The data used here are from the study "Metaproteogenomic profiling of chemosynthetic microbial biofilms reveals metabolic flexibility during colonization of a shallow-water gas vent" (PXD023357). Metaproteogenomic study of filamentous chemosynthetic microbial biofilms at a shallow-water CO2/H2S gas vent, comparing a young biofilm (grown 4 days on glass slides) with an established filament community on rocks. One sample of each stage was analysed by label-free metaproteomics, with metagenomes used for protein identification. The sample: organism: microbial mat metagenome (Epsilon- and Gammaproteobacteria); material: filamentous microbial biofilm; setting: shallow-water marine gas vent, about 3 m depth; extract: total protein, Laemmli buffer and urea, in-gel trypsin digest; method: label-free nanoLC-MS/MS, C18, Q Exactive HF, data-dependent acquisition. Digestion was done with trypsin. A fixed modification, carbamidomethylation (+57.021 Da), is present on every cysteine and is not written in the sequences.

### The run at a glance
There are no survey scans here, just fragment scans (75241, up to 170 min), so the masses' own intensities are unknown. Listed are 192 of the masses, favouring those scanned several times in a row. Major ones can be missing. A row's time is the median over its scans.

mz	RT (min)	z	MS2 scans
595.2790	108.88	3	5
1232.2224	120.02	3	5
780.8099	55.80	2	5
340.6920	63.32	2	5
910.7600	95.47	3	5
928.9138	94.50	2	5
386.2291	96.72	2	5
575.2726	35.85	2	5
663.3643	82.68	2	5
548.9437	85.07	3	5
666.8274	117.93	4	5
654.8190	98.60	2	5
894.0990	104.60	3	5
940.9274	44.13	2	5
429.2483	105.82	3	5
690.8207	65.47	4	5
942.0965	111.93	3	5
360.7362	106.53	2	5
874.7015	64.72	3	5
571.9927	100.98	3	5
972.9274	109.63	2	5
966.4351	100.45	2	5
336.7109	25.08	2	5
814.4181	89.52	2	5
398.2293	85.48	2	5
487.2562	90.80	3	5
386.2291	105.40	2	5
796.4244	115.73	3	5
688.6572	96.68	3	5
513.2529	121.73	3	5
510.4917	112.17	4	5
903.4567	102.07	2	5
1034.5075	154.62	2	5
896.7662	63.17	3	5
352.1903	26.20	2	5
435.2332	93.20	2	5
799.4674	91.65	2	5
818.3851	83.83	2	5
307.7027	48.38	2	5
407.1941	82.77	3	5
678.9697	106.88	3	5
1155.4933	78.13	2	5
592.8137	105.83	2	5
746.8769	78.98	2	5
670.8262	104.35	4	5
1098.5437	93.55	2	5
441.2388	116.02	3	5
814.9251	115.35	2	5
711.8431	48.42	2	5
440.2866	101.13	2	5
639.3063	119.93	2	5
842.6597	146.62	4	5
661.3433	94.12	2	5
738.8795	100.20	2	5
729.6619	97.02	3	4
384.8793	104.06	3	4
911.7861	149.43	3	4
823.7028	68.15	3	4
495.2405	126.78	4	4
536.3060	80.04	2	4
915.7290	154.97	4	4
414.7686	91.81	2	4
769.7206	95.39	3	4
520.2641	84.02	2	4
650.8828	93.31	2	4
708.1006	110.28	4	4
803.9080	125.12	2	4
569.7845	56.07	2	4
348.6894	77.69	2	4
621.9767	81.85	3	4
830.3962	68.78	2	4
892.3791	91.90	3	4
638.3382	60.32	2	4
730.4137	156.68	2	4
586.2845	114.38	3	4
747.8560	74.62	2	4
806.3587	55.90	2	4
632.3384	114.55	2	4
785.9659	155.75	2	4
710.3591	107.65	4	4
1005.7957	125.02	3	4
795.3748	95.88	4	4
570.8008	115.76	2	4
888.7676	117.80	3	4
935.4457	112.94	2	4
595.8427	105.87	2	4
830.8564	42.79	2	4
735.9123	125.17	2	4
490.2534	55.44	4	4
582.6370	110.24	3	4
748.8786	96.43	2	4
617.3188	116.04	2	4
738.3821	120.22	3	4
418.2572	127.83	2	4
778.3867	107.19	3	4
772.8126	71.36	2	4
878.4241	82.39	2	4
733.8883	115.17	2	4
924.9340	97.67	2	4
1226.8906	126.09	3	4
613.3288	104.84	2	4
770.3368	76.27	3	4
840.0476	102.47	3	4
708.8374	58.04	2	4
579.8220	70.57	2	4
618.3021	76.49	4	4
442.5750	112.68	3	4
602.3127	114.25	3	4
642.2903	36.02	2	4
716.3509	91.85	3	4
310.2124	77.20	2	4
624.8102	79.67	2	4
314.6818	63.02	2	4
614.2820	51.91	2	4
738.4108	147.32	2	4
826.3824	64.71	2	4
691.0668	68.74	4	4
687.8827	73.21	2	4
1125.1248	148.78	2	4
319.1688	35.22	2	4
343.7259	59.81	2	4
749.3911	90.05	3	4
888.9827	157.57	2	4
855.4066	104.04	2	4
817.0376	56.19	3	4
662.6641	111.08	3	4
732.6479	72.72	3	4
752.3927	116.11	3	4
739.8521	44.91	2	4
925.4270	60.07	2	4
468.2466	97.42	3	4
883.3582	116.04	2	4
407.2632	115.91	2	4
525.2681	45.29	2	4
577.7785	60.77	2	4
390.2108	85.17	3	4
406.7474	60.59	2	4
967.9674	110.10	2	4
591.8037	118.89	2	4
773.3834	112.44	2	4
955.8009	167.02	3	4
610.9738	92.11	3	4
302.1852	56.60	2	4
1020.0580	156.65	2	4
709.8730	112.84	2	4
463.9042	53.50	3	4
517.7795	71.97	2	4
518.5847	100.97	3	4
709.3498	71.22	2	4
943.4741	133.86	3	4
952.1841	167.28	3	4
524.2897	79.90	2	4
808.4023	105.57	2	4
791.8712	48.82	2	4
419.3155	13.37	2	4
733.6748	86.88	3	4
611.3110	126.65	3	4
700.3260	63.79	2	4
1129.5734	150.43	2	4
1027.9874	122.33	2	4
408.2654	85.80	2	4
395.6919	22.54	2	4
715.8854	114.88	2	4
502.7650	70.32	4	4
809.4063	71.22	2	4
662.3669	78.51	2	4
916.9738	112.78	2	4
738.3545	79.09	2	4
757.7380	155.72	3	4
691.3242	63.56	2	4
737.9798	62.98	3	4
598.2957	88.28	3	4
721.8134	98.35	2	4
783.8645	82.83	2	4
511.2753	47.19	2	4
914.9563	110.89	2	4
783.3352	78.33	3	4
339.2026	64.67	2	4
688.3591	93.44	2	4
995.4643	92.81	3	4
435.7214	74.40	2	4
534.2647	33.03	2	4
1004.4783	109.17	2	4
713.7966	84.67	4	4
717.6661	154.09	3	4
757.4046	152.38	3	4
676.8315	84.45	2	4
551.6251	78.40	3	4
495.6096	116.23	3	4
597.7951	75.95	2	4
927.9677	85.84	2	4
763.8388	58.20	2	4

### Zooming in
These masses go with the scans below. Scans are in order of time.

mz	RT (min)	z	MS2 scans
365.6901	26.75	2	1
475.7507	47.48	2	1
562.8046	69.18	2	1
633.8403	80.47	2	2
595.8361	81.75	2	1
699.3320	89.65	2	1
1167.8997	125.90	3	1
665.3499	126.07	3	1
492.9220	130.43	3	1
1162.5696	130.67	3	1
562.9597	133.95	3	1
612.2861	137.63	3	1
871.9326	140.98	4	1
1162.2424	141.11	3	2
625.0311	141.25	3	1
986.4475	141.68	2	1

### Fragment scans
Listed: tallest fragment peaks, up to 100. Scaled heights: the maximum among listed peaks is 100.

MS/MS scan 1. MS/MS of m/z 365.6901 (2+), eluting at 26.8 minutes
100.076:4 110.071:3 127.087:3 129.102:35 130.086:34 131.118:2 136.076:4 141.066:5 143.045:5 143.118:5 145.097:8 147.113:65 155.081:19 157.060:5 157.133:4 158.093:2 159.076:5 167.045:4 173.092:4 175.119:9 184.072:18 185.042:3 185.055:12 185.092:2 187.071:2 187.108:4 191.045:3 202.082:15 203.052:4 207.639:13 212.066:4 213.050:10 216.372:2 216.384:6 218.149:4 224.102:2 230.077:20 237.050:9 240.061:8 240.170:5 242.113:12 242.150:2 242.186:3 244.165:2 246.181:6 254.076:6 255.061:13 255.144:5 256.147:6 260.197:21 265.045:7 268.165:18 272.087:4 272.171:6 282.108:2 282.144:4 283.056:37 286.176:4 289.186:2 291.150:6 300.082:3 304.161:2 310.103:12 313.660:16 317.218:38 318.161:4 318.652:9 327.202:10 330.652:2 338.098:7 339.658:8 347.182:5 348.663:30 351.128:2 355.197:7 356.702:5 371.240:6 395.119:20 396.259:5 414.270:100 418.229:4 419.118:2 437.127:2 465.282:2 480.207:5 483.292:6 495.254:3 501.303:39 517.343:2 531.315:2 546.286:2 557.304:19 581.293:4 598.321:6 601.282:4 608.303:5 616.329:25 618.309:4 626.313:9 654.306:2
Putative IDs:
  NDSPGLK: very likely, 95%
Marked peaks: 414.270 is y4; 147.113 is y1; 501.303 is y5; 317.218 is y3; 129.102 is y1-H2O; 130.086 is y1-NH3; 616.329 is y6; 260.197 is y2; 230.077 is b2; 155.081 is internal PG; 268.165 is internal PGL; 202.082 is a2; 207.639 is y4 2+; 242.113 is internal SPG; 213.050 is b2-NH3; 355.197 is internal SPGL; 598.321 is y6-H2O; 483.292 is y5-H2O; 396.259 is y4-H2O; 212.066 is b2-H2O; 127.087 is internal PG-CO; 242.186 is y2-H2O; 300.082 is b3-NH3; 185.092 is internal SP; 242.150 is y5-H2O 2+; 224.102 is internal SPG-H2O

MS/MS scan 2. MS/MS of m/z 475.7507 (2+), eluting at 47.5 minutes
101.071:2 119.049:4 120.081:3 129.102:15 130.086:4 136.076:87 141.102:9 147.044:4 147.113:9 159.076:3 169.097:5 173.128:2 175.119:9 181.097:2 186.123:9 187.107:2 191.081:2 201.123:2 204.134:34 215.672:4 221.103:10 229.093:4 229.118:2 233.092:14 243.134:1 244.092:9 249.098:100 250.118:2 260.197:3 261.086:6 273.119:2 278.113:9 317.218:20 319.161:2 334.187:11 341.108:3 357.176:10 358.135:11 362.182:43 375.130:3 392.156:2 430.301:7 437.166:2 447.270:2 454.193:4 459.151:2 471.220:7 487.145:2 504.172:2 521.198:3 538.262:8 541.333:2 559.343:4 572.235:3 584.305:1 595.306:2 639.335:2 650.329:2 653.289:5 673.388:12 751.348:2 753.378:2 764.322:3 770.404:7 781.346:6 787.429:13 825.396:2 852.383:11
Putative IDs:
  YNNEIIGK: near certain, 99%
Marked peaks: 136.076 is Y immonium; 204.134 is y2; 317.218 is y3; 129.102 is y1-H2O; 787.429 is y7; 673.388 is y6; 358.135 is internal NNE; 357.176 is internal NEI; 147.113 is y1; 278.113 is b2; 186.123 is y2-H2O; 770.404 is y7-NH3; 430.301 is y4; 471.220 is internal NNEI; 261.086 is b2-NH3; 559.343 is y5; 130.086 is y1-NH3; 375.130 is b3-NH3; 521.198 is b4; 187.107 is y2-NH3; 504.172 is b4-NH3; 392.156 is b3; 541.333 is y5-H2O; 250.118 is a2

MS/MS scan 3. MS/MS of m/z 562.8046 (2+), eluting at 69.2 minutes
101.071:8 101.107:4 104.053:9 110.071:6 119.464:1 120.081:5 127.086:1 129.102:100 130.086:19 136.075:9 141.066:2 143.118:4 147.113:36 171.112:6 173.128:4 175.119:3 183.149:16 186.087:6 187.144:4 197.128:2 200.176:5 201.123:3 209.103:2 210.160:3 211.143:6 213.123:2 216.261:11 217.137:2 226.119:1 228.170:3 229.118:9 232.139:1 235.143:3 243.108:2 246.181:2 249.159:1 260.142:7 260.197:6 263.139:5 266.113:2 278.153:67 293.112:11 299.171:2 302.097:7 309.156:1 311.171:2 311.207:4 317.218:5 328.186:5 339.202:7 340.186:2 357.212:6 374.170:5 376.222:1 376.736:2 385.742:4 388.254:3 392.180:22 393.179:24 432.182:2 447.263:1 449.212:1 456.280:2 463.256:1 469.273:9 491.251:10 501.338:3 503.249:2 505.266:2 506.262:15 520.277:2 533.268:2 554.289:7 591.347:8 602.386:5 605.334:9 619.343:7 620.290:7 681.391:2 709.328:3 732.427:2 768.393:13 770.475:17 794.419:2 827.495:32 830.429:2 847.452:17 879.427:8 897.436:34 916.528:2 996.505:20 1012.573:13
Putative IDs:
  KVEYVIN[Deamidated]MK: near certain, 99%
Marked peaks: 129.102 is y1-H2O; 278.153 is y2; 147.113 is y1; 897.436 is y7; 393.179 is y3; 392.180 is internal VEY; 996.505 is y8; 130.086 is y1-NH3; 847.452 is b7; 506.262 is y4; 768.393 is y6; 293.112 is internal EY; 491.251 is internal VEYV; 104.053 is M immonium; 229.118 is internal VE; 136.075 is Y immonium; 605.334 is y5; 879.427 is y7-H2O; 591.347 is a5; 619.343 is b5; 554.289 is precursor-NH3 2+; 339.202 is b3-H2O; 260.142 is y2-H2O; 357.212 is b3; 211.143 is b2-NH3; 328.186 is internal VIN[Deamidated]; 374.170 is internal VEY-H2O; 200.176 is a2; 263.139 is internal YV; 101.107 is a1; 235.143 is internal YV-CO; 228.170 is b2; 210.160 is b2-H2O; 201.123 is internal VE-CO; 830.429 is b7-NH3; 732.427 is b6; 340.186 is b3-NH3; 503.249 is b4-NH3; 505.266 is internal EYVI; 520.277 is b4; 376.222 is internal YVI

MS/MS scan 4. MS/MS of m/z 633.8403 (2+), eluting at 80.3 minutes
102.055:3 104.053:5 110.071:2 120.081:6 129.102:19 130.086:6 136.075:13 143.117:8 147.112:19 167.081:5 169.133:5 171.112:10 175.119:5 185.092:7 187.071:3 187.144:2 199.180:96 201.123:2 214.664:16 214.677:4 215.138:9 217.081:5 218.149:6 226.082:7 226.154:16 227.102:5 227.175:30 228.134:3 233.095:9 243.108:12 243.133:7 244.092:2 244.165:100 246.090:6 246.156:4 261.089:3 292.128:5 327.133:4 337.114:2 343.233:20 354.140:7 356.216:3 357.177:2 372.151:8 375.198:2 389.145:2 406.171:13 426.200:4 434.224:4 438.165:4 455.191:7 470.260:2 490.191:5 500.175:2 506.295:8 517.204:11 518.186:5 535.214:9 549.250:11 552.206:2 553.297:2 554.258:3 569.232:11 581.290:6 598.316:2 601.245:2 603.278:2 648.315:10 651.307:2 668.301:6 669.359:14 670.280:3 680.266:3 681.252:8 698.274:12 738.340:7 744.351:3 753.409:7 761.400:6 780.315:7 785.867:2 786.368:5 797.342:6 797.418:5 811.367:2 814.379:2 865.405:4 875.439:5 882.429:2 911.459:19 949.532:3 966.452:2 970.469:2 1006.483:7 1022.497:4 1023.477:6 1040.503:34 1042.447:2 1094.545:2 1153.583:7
Putative IDs:
  LLENQYYVPK: near certain, 99%
Marked peaks: 244.165 is y2; 199.180 is a2; 1040.503 is y8; 227.175 is b2; 343.233 is y3; 129.102 is y1-H2O; 147.112 is y1; 911.459 is y7; 226.154 is y2-H2O; 669.359 is y5; 406.171 is internal NQY; 136.075 is Y immonium; 243.108 is internal NQ; 569.232 is internal NQYY; 535.214 is internal ENQY; 215.138 is internal LE-CO; 506.295 is y4; 372.151 is internal ENQ; 1006.483 is b8-NH3; 1153.583 is y9; 226.082 is internal EN-H2O; 455.191 is internal QYY; 354.140 is internal ENQ-H2O; 243.133 is internal LE; 581.290 is b5-NH3; 130.086 is y1-NH3; 1023.477 is y8-NH3; 797.418 is y6; 292.128 is internal QY; 426.200 is internal YYV; 327.133 is internal YY; 1022.497 is y8-H2O; 744.351 is b6-NH3; 554.258 is internal QYYV; 356.216 is b3; 102.055 is E immonium; 244.092 is internal EN; 470.260 is b4; 598.316 is b5; 357.177 is internal LEN

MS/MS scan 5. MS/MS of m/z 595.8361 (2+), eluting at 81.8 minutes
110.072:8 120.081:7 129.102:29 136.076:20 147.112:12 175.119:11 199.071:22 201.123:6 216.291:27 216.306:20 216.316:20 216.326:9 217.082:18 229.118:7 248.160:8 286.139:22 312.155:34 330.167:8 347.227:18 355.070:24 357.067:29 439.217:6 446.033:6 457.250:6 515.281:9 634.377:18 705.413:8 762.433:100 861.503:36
Putative IDs:
  ESIVGASSLVTK: near certain, 99%
Marked peaks: 762.433 is y8; 861.503 is y9; 312.155 is b3-H2O; 129.102 is y1-H2O; 199.071 is b2-H2O; 217.082 is b2; 634.377 is y6; 347.227 is y3; 147.112 is y1; 705.413 is y7; 330.167 is b3; 248.160 is y2; 201.123 is internal SI

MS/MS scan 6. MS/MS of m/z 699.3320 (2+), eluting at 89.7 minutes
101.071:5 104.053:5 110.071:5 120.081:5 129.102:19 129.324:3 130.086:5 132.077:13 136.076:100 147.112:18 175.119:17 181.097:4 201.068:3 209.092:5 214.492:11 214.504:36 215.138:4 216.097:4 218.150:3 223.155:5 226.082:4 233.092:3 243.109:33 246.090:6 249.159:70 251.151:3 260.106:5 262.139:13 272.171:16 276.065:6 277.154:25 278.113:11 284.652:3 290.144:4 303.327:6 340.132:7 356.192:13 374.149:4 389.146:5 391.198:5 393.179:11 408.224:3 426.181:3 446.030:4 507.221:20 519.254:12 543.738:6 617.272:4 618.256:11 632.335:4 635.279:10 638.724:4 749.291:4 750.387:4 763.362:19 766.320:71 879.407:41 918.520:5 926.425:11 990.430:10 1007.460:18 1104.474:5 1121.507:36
Putative IDs:
  LYNQLMQNMDK: near certain, 99%
Marked peaks: 136.076 is Y immonium; 766.320 is y6; 249.159 is a2; 879.407 is y7; 1121.507 is y9; 243.109 is internal NQ; 277.154 is b2; 507.221 is y4; 129.102 is y1-H2O; 1007.460 is y8; 147.112 is y1; 356.192 is internal NQL; 262.139 is y2; 519.254 is b4; 278.113 is internal YN; 618.256 is y5-NH3; 393.179 is y3; 635.279 is y5; 990.430 is y8-NH3; 246.090 is internal NM; 130.086 is y1-NH3; 104.053 is M immonium; 1104.474 is y9-NH3; 101.071 is Q immonium; 260.106 is internal MQ; 391.198 is b3; 617.272 is y5-H2O; 374.149 is internal MQN; 749.291 is y6-NH3; 632.335 is b5

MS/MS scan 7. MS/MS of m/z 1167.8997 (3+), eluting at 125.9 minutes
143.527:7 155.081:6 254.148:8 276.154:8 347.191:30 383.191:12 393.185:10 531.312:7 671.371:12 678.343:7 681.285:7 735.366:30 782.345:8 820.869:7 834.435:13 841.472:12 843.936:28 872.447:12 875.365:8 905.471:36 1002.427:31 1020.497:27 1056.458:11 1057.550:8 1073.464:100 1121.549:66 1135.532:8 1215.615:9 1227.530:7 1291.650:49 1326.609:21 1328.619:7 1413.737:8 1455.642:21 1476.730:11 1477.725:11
Putative IDs:
  TPGHPEYGYAPGVETTTGPLGQGITN[Deamidated]AVGM[Oxidation]AIAEK: near certain, 99%
Marked peaks: 1073.464 is b10; 1121.549 is y11; 1291.650 is y13; 905.471 is y9; 1002.427 is b9; 347.191 is y3; 735.366 is y7; 843.936 is y17 2+; 1020.497 is y10; 1455.642 is b14; 1326.609 is b13; 834.435 is y8; 872.447 is y18 2+; 841.472 is y9-CH4SO; 383.191 is internal PGVE; 671.371 is y7-CH4SO; 1477.725 is y15 iso1; 1476.730 is y15; 393.185 is b4; 1057.550 is y11-CH4SO; 276.154 is y2; 254.148 is internal PGV; 782.345 is b7; 531.312 is y5; 1227.530 is b12; 681.285 is internal PEYGYA; 678.343 is y6; 155.081 is internal PG

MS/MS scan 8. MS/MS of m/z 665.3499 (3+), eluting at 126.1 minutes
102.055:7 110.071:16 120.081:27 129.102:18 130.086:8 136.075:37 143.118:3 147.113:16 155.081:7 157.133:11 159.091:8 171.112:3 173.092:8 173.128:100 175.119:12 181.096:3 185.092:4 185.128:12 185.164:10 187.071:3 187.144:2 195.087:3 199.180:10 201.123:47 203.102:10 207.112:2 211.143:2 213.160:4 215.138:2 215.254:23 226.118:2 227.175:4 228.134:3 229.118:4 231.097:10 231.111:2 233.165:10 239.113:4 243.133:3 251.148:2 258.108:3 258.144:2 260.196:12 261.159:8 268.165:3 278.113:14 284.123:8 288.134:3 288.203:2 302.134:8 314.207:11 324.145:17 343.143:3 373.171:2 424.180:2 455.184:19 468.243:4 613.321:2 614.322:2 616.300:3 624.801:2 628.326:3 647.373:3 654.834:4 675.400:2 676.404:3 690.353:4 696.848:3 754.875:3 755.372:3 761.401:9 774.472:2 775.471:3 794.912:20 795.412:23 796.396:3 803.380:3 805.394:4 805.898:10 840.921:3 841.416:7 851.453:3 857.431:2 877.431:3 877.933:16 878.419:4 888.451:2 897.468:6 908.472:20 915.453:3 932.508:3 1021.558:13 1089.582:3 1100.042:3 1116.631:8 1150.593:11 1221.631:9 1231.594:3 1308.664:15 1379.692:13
Putative IDs:
  SILATEASAELFDEEKLK: near certain, 99%
Marked peaks: 173.128 is a2; 201.123 is b2; 120.081 is F immonium; 908.472 is y7; 129.102 is y1-H2O; 147.113 is y1; 1308.664 is y11; 1021.558 is y8; 1379.692 is y12; 185.128 is internal LA; 260.196 is y2; 314.207 is b3; 1150.593 is y9; 157.133 is internal LA-CO; 231.097 is internal TE; 203.102 is internal TE-CO; 199.180 is internal IL-CO; 233.165 is internal LF-CO; 761.401 is y6; 1221.631 is y10; 302.134 is internal ATE; 284.123 is internal ATE-H2O; 261.159 is internal LF; 173.092 is internal AT; 130.086 is y1-NH3; 155.081 is internal AT-H2O; 102.055 is E immonium; 897.468 is y16 2+; 805.394 is y14 2+; 654.834 is y11 2+; 227.175 is internal IL; 690.353 is y12 2+; 755.372 is y13 2+ iso1; 243.133 is internal EL; 796.396 is y14-H2O 2+; 915.453 is b17-H2O 2+; 754.875 is y13 2+; 840.921 is y15 2+; 215.138 is internal EL-CO; 888.451 is y16-H2O 2+; 258.144 is internal EK; 373.171 is internal ATEA

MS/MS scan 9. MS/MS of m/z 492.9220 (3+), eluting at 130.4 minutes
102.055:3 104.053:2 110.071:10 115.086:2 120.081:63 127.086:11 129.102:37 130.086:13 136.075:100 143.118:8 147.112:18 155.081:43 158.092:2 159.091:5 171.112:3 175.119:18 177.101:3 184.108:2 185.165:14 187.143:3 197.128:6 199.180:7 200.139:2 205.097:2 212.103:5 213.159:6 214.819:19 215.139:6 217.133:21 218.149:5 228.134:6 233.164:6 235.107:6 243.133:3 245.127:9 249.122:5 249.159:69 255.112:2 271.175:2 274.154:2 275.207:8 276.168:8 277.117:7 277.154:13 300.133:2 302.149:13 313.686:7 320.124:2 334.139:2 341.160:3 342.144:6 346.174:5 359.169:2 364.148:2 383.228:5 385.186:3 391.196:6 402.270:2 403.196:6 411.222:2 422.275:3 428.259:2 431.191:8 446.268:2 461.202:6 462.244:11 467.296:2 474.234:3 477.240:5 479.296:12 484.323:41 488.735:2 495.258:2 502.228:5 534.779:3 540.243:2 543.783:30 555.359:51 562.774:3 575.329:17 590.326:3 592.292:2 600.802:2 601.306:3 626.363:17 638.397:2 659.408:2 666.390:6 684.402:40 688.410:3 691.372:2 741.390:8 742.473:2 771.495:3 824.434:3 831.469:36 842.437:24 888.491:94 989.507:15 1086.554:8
Putative IDs:
  YINPFTDFGFKK: near certain, 99%
Marked peaks: 136.075 is Y immonium; 249.159 is a2; 120.081 is F immonium; 129.102 is y1-H2O; 543.783 is y9 2+; 842.437 is y7; 147.112 is y1; 626.363 is y5; 989.507 is y8; 130.086 is y1-NH3; 277.154 is b2; 479.296 is y4; 275.207 is y2; 741.390 is y6; 1086.554 is y9; 313.686 is y5 2+; 391.196 is b3; 461.202 is internal PFTD; 346.174 is internal PFT; 824.434 is y7-H2O; 534.779 is y9-H2O 2+; 601.306 is y10 2+ iso1; 422.275 is y3; 600.802 is y10 2+; 592.292 is y10-NH3 2+; 495.258 is y8 2+; 359.169 is internal NPF; 320.124 is internal DFG; 364.148 is internal FTD

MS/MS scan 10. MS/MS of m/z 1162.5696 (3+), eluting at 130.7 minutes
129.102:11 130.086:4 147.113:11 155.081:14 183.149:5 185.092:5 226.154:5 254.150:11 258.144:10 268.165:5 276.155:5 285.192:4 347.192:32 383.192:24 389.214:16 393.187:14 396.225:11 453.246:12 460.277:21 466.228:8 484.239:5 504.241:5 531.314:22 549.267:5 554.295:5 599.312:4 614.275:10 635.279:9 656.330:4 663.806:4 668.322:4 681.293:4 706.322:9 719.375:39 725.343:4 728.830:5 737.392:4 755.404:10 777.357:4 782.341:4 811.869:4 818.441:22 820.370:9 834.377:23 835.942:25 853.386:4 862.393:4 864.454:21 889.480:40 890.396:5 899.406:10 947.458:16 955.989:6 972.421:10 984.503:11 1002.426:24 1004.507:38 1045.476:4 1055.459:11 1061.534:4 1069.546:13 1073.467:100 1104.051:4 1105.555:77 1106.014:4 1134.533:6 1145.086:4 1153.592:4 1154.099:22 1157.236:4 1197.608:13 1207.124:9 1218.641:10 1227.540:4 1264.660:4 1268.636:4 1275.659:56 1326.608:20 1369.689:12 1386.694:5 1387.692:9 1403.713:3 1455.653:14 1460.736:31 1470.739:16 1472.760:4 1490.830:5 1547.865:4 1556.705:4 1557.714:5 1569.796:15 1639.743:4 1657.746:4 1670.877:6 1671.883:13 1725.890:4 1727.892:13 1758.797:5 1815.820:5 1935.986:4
Relative to scan 7, this peptide measures about 15.99 Da lighter. Shared peaks include scan 7's b9, b10, b12, b13, b14, y2, y3 and y5. Moved by the same mass: scan 7's y7 to 719.375, y8 to 818.441, y9 to 889.480, y10 to 1004.507, y11 to 1105.555.
Putative IDs:
  TPGHPEYGYAPGVETTTGPLGQGITN[Deamidated]AVGMAIAEK: near certain, 99%
Marked peaks: 1073.467 is b10; 1105.555 is y11; 1275.659 is y13; 889.480 is y9; 719.375 is y7; 1004.507 is y10; 347.192 is y3; 1460.736 is y15; 835.942 is y17 2+; 1002.426 is b9; 383.192 is internal PGVE; 818.441 is y8; 531.314 is y5; 460.277 is y4; 864.454 is y18 2+; 1326.608 is b13; 1455.653 is b14; 393.187 is b4; 155.081 is internal PG; 1727.892 is y18; 453.246 is internal PLGQG; 254.150 is internal PGV; 129.102 is y1-H2O; 147.113 is y1; 396.225 is internal PLGQ; 1055.459 is b10-H2O; 1218.641 is y12; 899.406 is b18-H2O 2+; 258.144 is y2-H2O; 614.275 is b12 2+; 1207.124 is y25 2+; 820.370 is b16-H2O 2+; 1134.533 is b23 2+; 1670.877 is y17; 1386.694 is y14-NH3; 276.155 is y2; 1557.714 is b15 iso1; 268.165 is internal GPL; 1758.797 is b17; 484.239 is internal PGVET; 1815.820 is b18; 663.806 is b13 2+; 1639.743 is b16-H2O; 1106.014 is b22 2+; 782.341 is b7; 1045.476 is a10; 1657.746 is b16; 1556.705 is b15; 1227.540 is b12; 130.086 is y1-NH3; 1403.713 is y14

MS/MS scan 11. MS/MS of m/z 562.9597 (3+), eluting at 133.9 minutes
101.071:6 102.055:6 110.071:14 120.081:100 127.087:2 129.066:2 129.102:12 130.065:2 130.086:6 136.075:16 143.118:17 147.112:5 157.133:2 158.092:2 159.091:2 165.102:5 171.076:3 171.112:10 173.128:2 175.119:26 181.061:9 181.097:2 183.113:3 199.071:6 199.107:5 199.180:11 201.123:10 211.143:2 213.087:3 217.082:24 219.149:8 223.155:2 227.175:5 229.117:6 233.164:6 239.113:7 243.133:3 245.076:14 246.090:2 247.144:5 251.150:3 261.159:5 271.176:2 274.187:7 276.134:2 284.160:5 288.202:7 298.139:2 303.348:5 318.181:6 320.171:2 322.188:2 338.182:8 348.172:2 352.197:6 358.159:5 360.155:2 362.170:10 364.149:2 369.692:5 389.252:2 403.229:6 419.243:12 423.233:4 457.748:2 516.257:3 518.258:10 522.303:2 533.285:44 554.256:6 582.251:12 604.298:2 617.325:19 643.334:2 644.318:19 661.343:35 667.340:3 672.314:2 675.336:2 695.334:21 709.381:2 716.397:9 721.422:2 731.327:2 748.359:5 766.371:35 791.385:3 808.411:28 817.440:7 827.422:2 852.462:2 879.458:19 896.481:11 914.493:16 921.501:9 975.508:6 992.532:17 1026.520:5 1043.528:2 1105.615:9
Putative IDs:
  DEVTHLALFQNMIR: near certain, 99%
Marked peaks: 120.081 is F immonium; 533.285 is y4; 661.343 is y5; 766.371 is b7; 808.411 is y6; 175.119 is y1; 217.082 is a2; 695.334 is b6; 644.318 is y5-NH3; 879.458 is b8; 992.532 is y8; 110.071 is H immonium; 245.076 is b2; 582.251 is b5; 419.243 is y3; 201.123 is internal VT; 1105.615 is y9; 921.501 is y7; 338.182 is internal VTH; 239.113 is internal TH; 288.202 is y2; 233.164 is internal LF-CO; 229.117 is internal EV; 102.055 is E immonium; 101.071 is Q immonium; 975.508 is y8-NH3; 352.197 is internal THL; 554.256 is a5; 748.359 is b7-H2O; 261.159 is internal LF; 1026.520 is b9; 423.233 is internal THLA; 183.113 is internal VT-H2O; 516.257 is y4-NH3; 251.150 is internal HL; 667.340 is a6; 791.385 is y6-NH3; 158.092 is y1-NH3; 276.134 is internal FQ; 271.176 is y2-NH3; 348.172 is b6 2+; 246.090 is internal NM; 322.188 is internal HLA; 320.171 is internal VTH-H2O; 173.128 is internal VT-CO; 223.155 is internal HL-CO

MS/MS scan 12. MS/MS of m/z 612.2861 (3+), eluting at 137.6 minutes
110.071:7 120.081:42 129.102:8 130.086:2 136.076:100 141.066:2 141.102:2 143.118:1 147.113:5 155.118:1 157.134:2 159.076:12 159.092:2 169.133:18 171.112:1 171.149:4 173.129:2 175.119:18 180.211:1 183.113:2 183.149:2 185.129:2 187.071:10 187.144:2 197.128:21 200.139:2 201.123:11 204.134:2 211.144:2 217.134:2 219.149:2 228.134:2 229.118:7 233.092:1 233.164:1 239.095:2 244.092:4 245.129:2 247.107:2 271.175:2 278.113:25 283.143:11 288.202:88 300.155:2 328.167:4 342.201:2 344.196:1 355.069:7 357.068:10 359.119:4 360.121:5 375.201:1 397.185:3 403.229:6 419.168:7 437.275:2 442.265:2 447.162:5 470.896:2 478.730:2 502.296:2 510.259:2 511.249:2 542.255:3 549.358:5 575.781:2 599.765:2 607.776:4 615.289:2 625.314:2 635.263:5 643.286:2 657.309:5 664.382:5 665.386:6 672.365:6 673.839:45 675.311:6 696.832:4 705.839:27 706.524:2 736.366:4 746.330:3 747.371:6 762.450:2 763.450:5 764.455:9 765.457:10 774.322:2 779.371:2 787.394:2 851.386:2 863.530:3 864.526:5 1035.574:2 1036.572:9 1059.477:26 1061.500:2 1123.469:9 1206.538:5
Putative IDs:
  GGYFPVMPIDTMVDLR with an aluminium ion in place of three protons (+23.958 Da); the site is not settled: very likely, 90%
Marked peaks: 136.076 is Y immonium; 288.202 is y2; 120.081 is F immonium; 705.839 is y12 2+; 278.113 is b3; 197.128 is internal PV; 169.133 is internal PV-CO; 175.119 is y1; 201.123 is internal DL-CO; 229.118 is internal DL; 403.229 is y3; 657.309 is y11 2+; 696.832 is y12-H2O 2+; 328.167 is internal PVM; 607.776 is y10 2+; 542.255 is y9 2+; 271.175 is y2-NH3; 217.134 is internal FP-CO; 779.371 is y13 2+; 183.149 is internal PI-CO; 502.296 is y4; 211.144 is internal PI; 245.129 is internal FP; 344.196 is internal FPV

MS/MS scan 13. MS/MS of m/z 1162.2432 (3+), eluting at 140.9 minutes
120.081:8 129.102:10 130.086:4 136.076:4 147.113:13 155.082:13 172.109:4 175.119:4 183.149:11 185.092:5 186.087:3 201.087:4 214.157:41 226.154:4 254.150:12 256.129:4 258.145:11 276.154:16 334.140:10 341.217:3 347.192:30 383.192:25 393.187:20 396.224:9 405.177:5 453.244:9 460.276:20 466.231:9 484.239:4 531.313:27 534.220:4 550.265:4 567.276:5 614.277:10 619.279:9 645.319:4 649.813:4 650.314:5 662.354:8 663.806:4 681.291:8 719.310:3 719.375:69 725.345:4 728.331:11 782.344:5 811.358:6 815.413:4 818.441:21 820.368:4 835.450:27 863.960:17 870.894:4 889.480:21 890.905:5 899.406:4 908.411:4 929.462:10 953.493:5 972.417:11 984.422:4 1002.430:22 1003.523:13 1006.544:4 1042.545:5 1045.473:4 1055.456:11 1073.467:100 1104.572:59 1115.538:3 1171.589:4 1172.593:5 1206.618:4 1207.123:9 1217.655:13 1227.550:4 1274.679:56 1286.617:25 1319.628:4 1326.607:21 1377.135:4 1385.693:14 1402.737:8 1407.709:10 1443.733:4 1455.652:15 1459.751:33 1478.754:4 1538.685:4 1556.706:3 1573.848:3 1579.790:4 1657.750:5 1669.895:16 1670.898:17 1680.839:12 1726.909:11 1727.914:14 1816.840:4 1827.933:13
Against scan 10, the neutral mass is about 0.98 Da lighter. The peaks in common include that scan's y1, y2, y3, y4, y5, y7, y8 and y9. Moved by the same mass: that scan's y10 to 1003.523, y11 to 1104.572, y12 to 1217.655, y13 to 1274.679, y14 to 1402.737.
Putative IDs:
  TPGHPEYGYAPGVETTTGPLGQGITNAVGMAIAEK: near certain, 99%
Marked peaks: 1073.467 is b10; 719.375 is y7; 1104.572 is y11; 1274.679 is y13; 1459.751 is y15; 347.192 is y3; 531.313 is y5; 835.450 is y17 2+; 383.192 is internal PGVE; 1002.430 is b9; 1326.607 is b13; 889.480 is y9; 818.441 is y8; 460.276 is y4; 393.187 is b4; 1670.898 is y17 iso1; 863.960 is y18 2+; 276.154 is y2; 1669.895 is y17; 1455.652 is b14; 1727.914 is y18 iso1; 1003.523 is y10; 155.082 is internal PG; 1217.655 is y12; 147.113 is y1; 254.150 is internal PGV; 728.331 is b14 2+; 258.145 is y2-H2O; 1055.456 is b10-H2O; 1726.909 is y18; 614.277 is b12 2+; 129.102 is y1-H2O; 453.244 is internal PLGQG; 396.224 is internal PLGQ; 619.279 is b6; 1207.123 is y25 2+ iso1; 681.291 is internal PEYGYA; 1402.737 is y14; 662.354 is y6; 1657.750 is b16; 782.344 is b7; 484.239 is internal PGVET; 663.806 is b13 2+; 1227.550 is b12; 820.368 is b16-H2O 2+; 1045.473 is a10; 1538.685 is b15-H2O; 130.086 is y1-NH3; 870.894 is b17-H2O 2+; 899.406 is b18-H2O 2+; 1206.618 is y25 2+; 256.129 is b3; 984.422 is b9-H2O; 136.076 is Y immonium; 908.411 is b18 2+; 201.087 is internal AE; 1556.706 is b15; 186.087 is internal GQ

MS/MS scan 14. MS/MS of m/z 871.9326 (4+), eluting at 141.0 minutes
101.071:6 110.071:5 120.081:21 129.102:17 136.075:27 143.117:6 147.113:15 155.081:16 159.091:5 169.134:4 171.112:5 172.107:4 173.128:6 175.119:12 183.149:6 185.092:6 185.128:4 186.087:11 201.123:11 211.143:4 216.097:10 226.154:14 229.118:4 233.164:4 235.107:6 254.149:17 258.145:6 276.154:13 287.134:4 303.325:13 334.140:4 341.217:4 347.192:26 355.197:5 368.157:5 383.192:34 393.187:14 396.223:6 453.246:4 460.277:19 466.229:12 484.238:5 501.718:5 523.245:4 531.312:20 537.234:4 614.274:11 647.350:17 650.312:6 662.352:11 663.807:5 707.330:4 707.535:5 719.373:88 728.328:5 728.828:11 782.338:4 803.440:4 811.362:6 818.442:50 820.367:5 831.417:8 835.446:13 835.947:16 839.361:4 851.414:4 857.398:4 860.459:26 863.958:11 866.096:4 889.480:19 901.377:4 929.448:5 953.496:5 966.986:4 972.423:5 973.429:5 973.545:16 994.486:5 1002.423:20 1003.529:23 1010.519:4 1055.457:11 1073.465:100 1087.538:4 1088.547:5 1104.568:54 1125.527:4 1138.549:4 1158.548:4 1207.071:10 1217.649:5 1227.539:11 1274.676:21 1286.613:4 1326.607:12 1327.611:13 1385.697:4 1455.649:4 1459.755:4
Same neutral mass as scan 13, in a different charge state and at about the same time. Shared peaks include that scan's y9, y10, y11, y12, y13, y15, y17 2+ and y18 2+.
Putative IDs:
  TPGHPEYGYAPGVETTTGPLGQGITNAVGMAIAEK: near certain, 99%
Marked peaks: 1073.465 is b10; 719.373 is y7; 1104.568 is y11; 818.442 is y8; 383.192 is internal PGVE; 136.075 is Y immonium; 347.192 is y3; 1003.529 is y10; 1274.676 is y13; 1002.423 is b9; 531.312 is y5; 889.480 is y9; 460.277 is y4; 129.102 is y1-H2O; 254.149 is internal PGV; 155.081 is internal PG; 835.947 is y17 2+ iso1; 147.113 is y1; 393.187 is b4; 835.446 is y17 2+; 1327.611 is b13 iso1; 276.154 is y2; 1326.607 is b13; 201.123 is internal VE-CO; 1055.457 is b10-H2O; 186.087 is internal GQ; 1227.539 is b12; 863.958 is y18 2+; 614.274 is b12 2+; 662.352 is y6; 216.097 is internal TN; 258.145 is y2-H2O; 235.107 is internal YA; 101.071 is Q immonium; 396.223 is internal PLGQ; 183.149 is internal PL-CO; 728.328 is b14 2+; 820.367 is b16-H2O 2+; 663.807 is b13 2+; 484.238 is internal PGVET; 501.718 is b9 2+; 110.071 is H immonium; 171.112 is a2; 1217.649 is y12; 1088.547 is y11-NH3 iso1; 211.143 is internal PL; 453.246 is internal PLGQG; 839.361 is b8; 1455.649 is b14; 537.234 is b10 2+; 1385.697 is y14-NH3; 1125.527 is b23-H2O 2+; 1459.755 is y15; 229.118 is internal VE; 1087.538 is y11-NH3; 287.134 is internal TNA; 782.338 is b7; 185.128 is internal AI

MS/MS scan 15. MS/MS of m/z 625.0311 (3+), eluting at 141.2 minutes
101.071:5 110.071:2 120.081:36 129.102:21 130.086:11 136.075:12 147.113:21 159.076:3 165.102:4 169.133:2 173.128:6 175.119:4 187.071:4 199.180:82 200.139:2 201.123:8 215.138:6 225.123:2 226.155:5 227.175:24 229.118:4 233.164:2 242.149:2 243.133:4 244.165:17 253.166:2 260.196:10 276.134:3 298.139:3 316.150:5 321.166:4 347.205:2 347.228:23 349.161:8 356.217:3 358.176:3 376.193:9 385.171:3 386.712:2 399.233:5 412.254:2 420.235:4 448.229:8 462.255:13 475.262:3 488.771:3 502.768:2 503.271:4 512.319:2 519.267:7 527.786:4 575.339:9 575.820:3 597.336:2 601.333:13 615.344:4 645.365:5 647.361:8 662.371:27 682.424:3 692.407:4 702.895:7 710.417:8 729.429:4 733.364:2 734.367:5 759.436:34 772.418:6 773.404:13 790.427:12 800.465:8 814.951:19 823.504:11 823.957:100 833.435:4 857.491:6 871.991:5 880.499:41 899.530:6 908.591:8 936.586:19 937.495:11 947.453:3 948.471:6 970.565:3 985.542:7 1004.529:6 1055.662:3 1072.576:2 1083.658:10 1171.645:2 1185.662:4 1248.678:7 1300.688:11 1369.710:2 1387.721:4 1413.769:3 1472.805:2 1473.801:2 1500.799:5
Putative IDs:
  LIELRPTLFQSLDSLK: near certain, 99%
Marked peaks: 823.957 is y14 2+; 199.180 is a2; 880.499 is y15 2+; 120.081 is F immonium; 759.436 is y13 2+; 662.371 is y6; 227.175 is b2; 347.228 is y3; 147.113 is y1; 129.102 is y1-H2O; 814.951 is y14-H2O 2+; 936.586 is b8; 773.404 is y7-NH3; 462.255 is y4; 790.427 is y7; 937.495 is y8; 130.086 is y1-NH3; 823.504 is b7; 1083.658 is b9; 260.196 is y2; 575.339 is y5; 201.123 is internal SL; 908.591 is a8; 702.895 is y12 2+; 1248.678 is y11; 772.418 is y7-H2O; 215.138 is internal TL; 173.128 is internal SL-CO; 101.071 is Q immonium; 399.233 is internal ELR; 871.991 is y15-NH3 2+; 316.150 is internal SLD; 243.133 is internal IE; 229.118 is internal LD; 356.217 is b3; 276.134 is internal FQ; 1055.662 is a9; 298.139 is internal SLD-H2O; 386.712 is y7-H2O 2+; 512.319 is internal IELR; 225.123 is internal IE-H2O; 412.254 is b7 2+

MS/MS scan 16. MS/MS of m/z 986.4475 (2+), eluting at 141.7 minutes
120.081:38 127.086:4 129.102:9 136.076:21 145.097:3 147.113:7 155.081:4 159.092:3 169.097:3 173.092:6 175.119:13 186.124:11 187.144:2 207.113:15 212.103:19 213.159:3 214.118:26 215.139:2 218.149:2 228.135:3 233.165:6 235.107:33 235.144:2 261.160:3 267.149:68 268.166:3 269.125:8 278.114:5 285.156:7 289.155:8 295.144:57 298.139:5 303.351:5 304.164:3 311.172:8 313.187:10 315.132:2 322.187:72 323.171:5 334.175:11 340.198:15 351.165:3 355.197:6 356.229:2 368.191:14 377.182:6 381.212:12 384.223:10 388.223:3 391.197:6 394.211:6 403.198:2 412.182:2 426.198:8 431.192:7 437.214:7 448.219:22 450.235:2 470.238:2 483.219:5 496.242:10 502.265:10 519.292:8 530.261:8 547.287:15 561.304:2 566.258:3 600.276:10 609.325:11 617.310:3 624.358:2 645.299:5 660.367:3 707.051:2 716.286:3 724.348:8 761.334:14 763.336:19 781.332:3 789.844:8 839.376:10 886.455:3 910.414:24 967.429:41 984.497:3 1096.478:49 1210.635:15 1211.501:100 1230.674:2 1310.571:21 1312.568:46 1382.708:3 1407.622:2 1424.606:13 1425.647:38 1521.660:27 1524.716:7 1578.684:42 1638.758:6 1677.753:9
Putative IDs:
  FFVGPNVDEGFYYDFR: near certain, 99%
Marked peaks: 1211.501 is y9; 322.187 is y2; 267.149 is a2; 295.144 is b2; 1096.478 is y8; 1578.684 is y13; 967.429 is y7; 120.081 is F immonium; 1521.660 is y12; 214.118 is internal NV; 910.414 is y6; 1310.571 is y10; 136.076 is Y immonium; 763.336 is y5; 212.103 is internal PN; 761.334 is y12 2+; 368.191 is internal VGPN; 175.119 is y1; 1424.606 is y11; 186.124 is internal NV-CO; 600.276 is y4; 839.376 is y14 2+; 1677.753 is y14; 269.125 is internal GPN; 789.844 is y13 2+; 426.198 is internal PNVD; 311.172 is internal PNV; 437.214 is y3; 394.211 is b3; 645.299 is b6-NH3; 155.081 is internal GP; 127.086 is internal GP-CO; 304.164 is internal FVG; 781.332 is y13-NH3 2+

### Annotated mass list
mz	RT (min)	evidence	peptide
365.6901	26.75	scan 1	NDSPGLK
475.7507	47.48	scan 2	YNNEIIGK
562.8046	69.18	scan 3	KVEYVIN[Deamidated]MK
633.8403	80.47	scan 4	LLENQYYVPK
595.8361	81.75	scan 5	ESIVGASSLVTK
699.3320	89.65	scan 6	LYNQLMQNMDK
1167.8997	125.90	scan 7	TPGHPEYGYAPGVETTTGPLGQGITN[Deamidated]AVGM[Oxidation]AIAEK
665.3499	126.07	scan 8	SILATEASAELFDEEKLK
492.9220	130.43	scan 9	YINPFTDFGFKK
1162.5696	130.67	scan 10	TPGHPEYGYAPGVETTTGPLGQGITN[Deamidated]AVGMAIAEK
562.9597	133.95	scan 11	DEVTHLALFQNMIR
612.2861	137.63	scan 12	GGYFPVMPIDTMVDLR and an aluminium ion in place of three protons (+23.958 Da), position not fixed by the fragments
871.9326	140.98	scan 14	TPGHPEYGYAPGVETTTGPLGQGITNAVGMAIAEK
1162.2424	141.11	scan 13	TPGHPEYGYAPGVETTTGPLGQGITNAVGMAIAEK
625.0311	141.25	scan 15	LIELRPTLFQSLDSLK
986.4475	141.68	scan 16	FFVGPNVDEGFYYDFR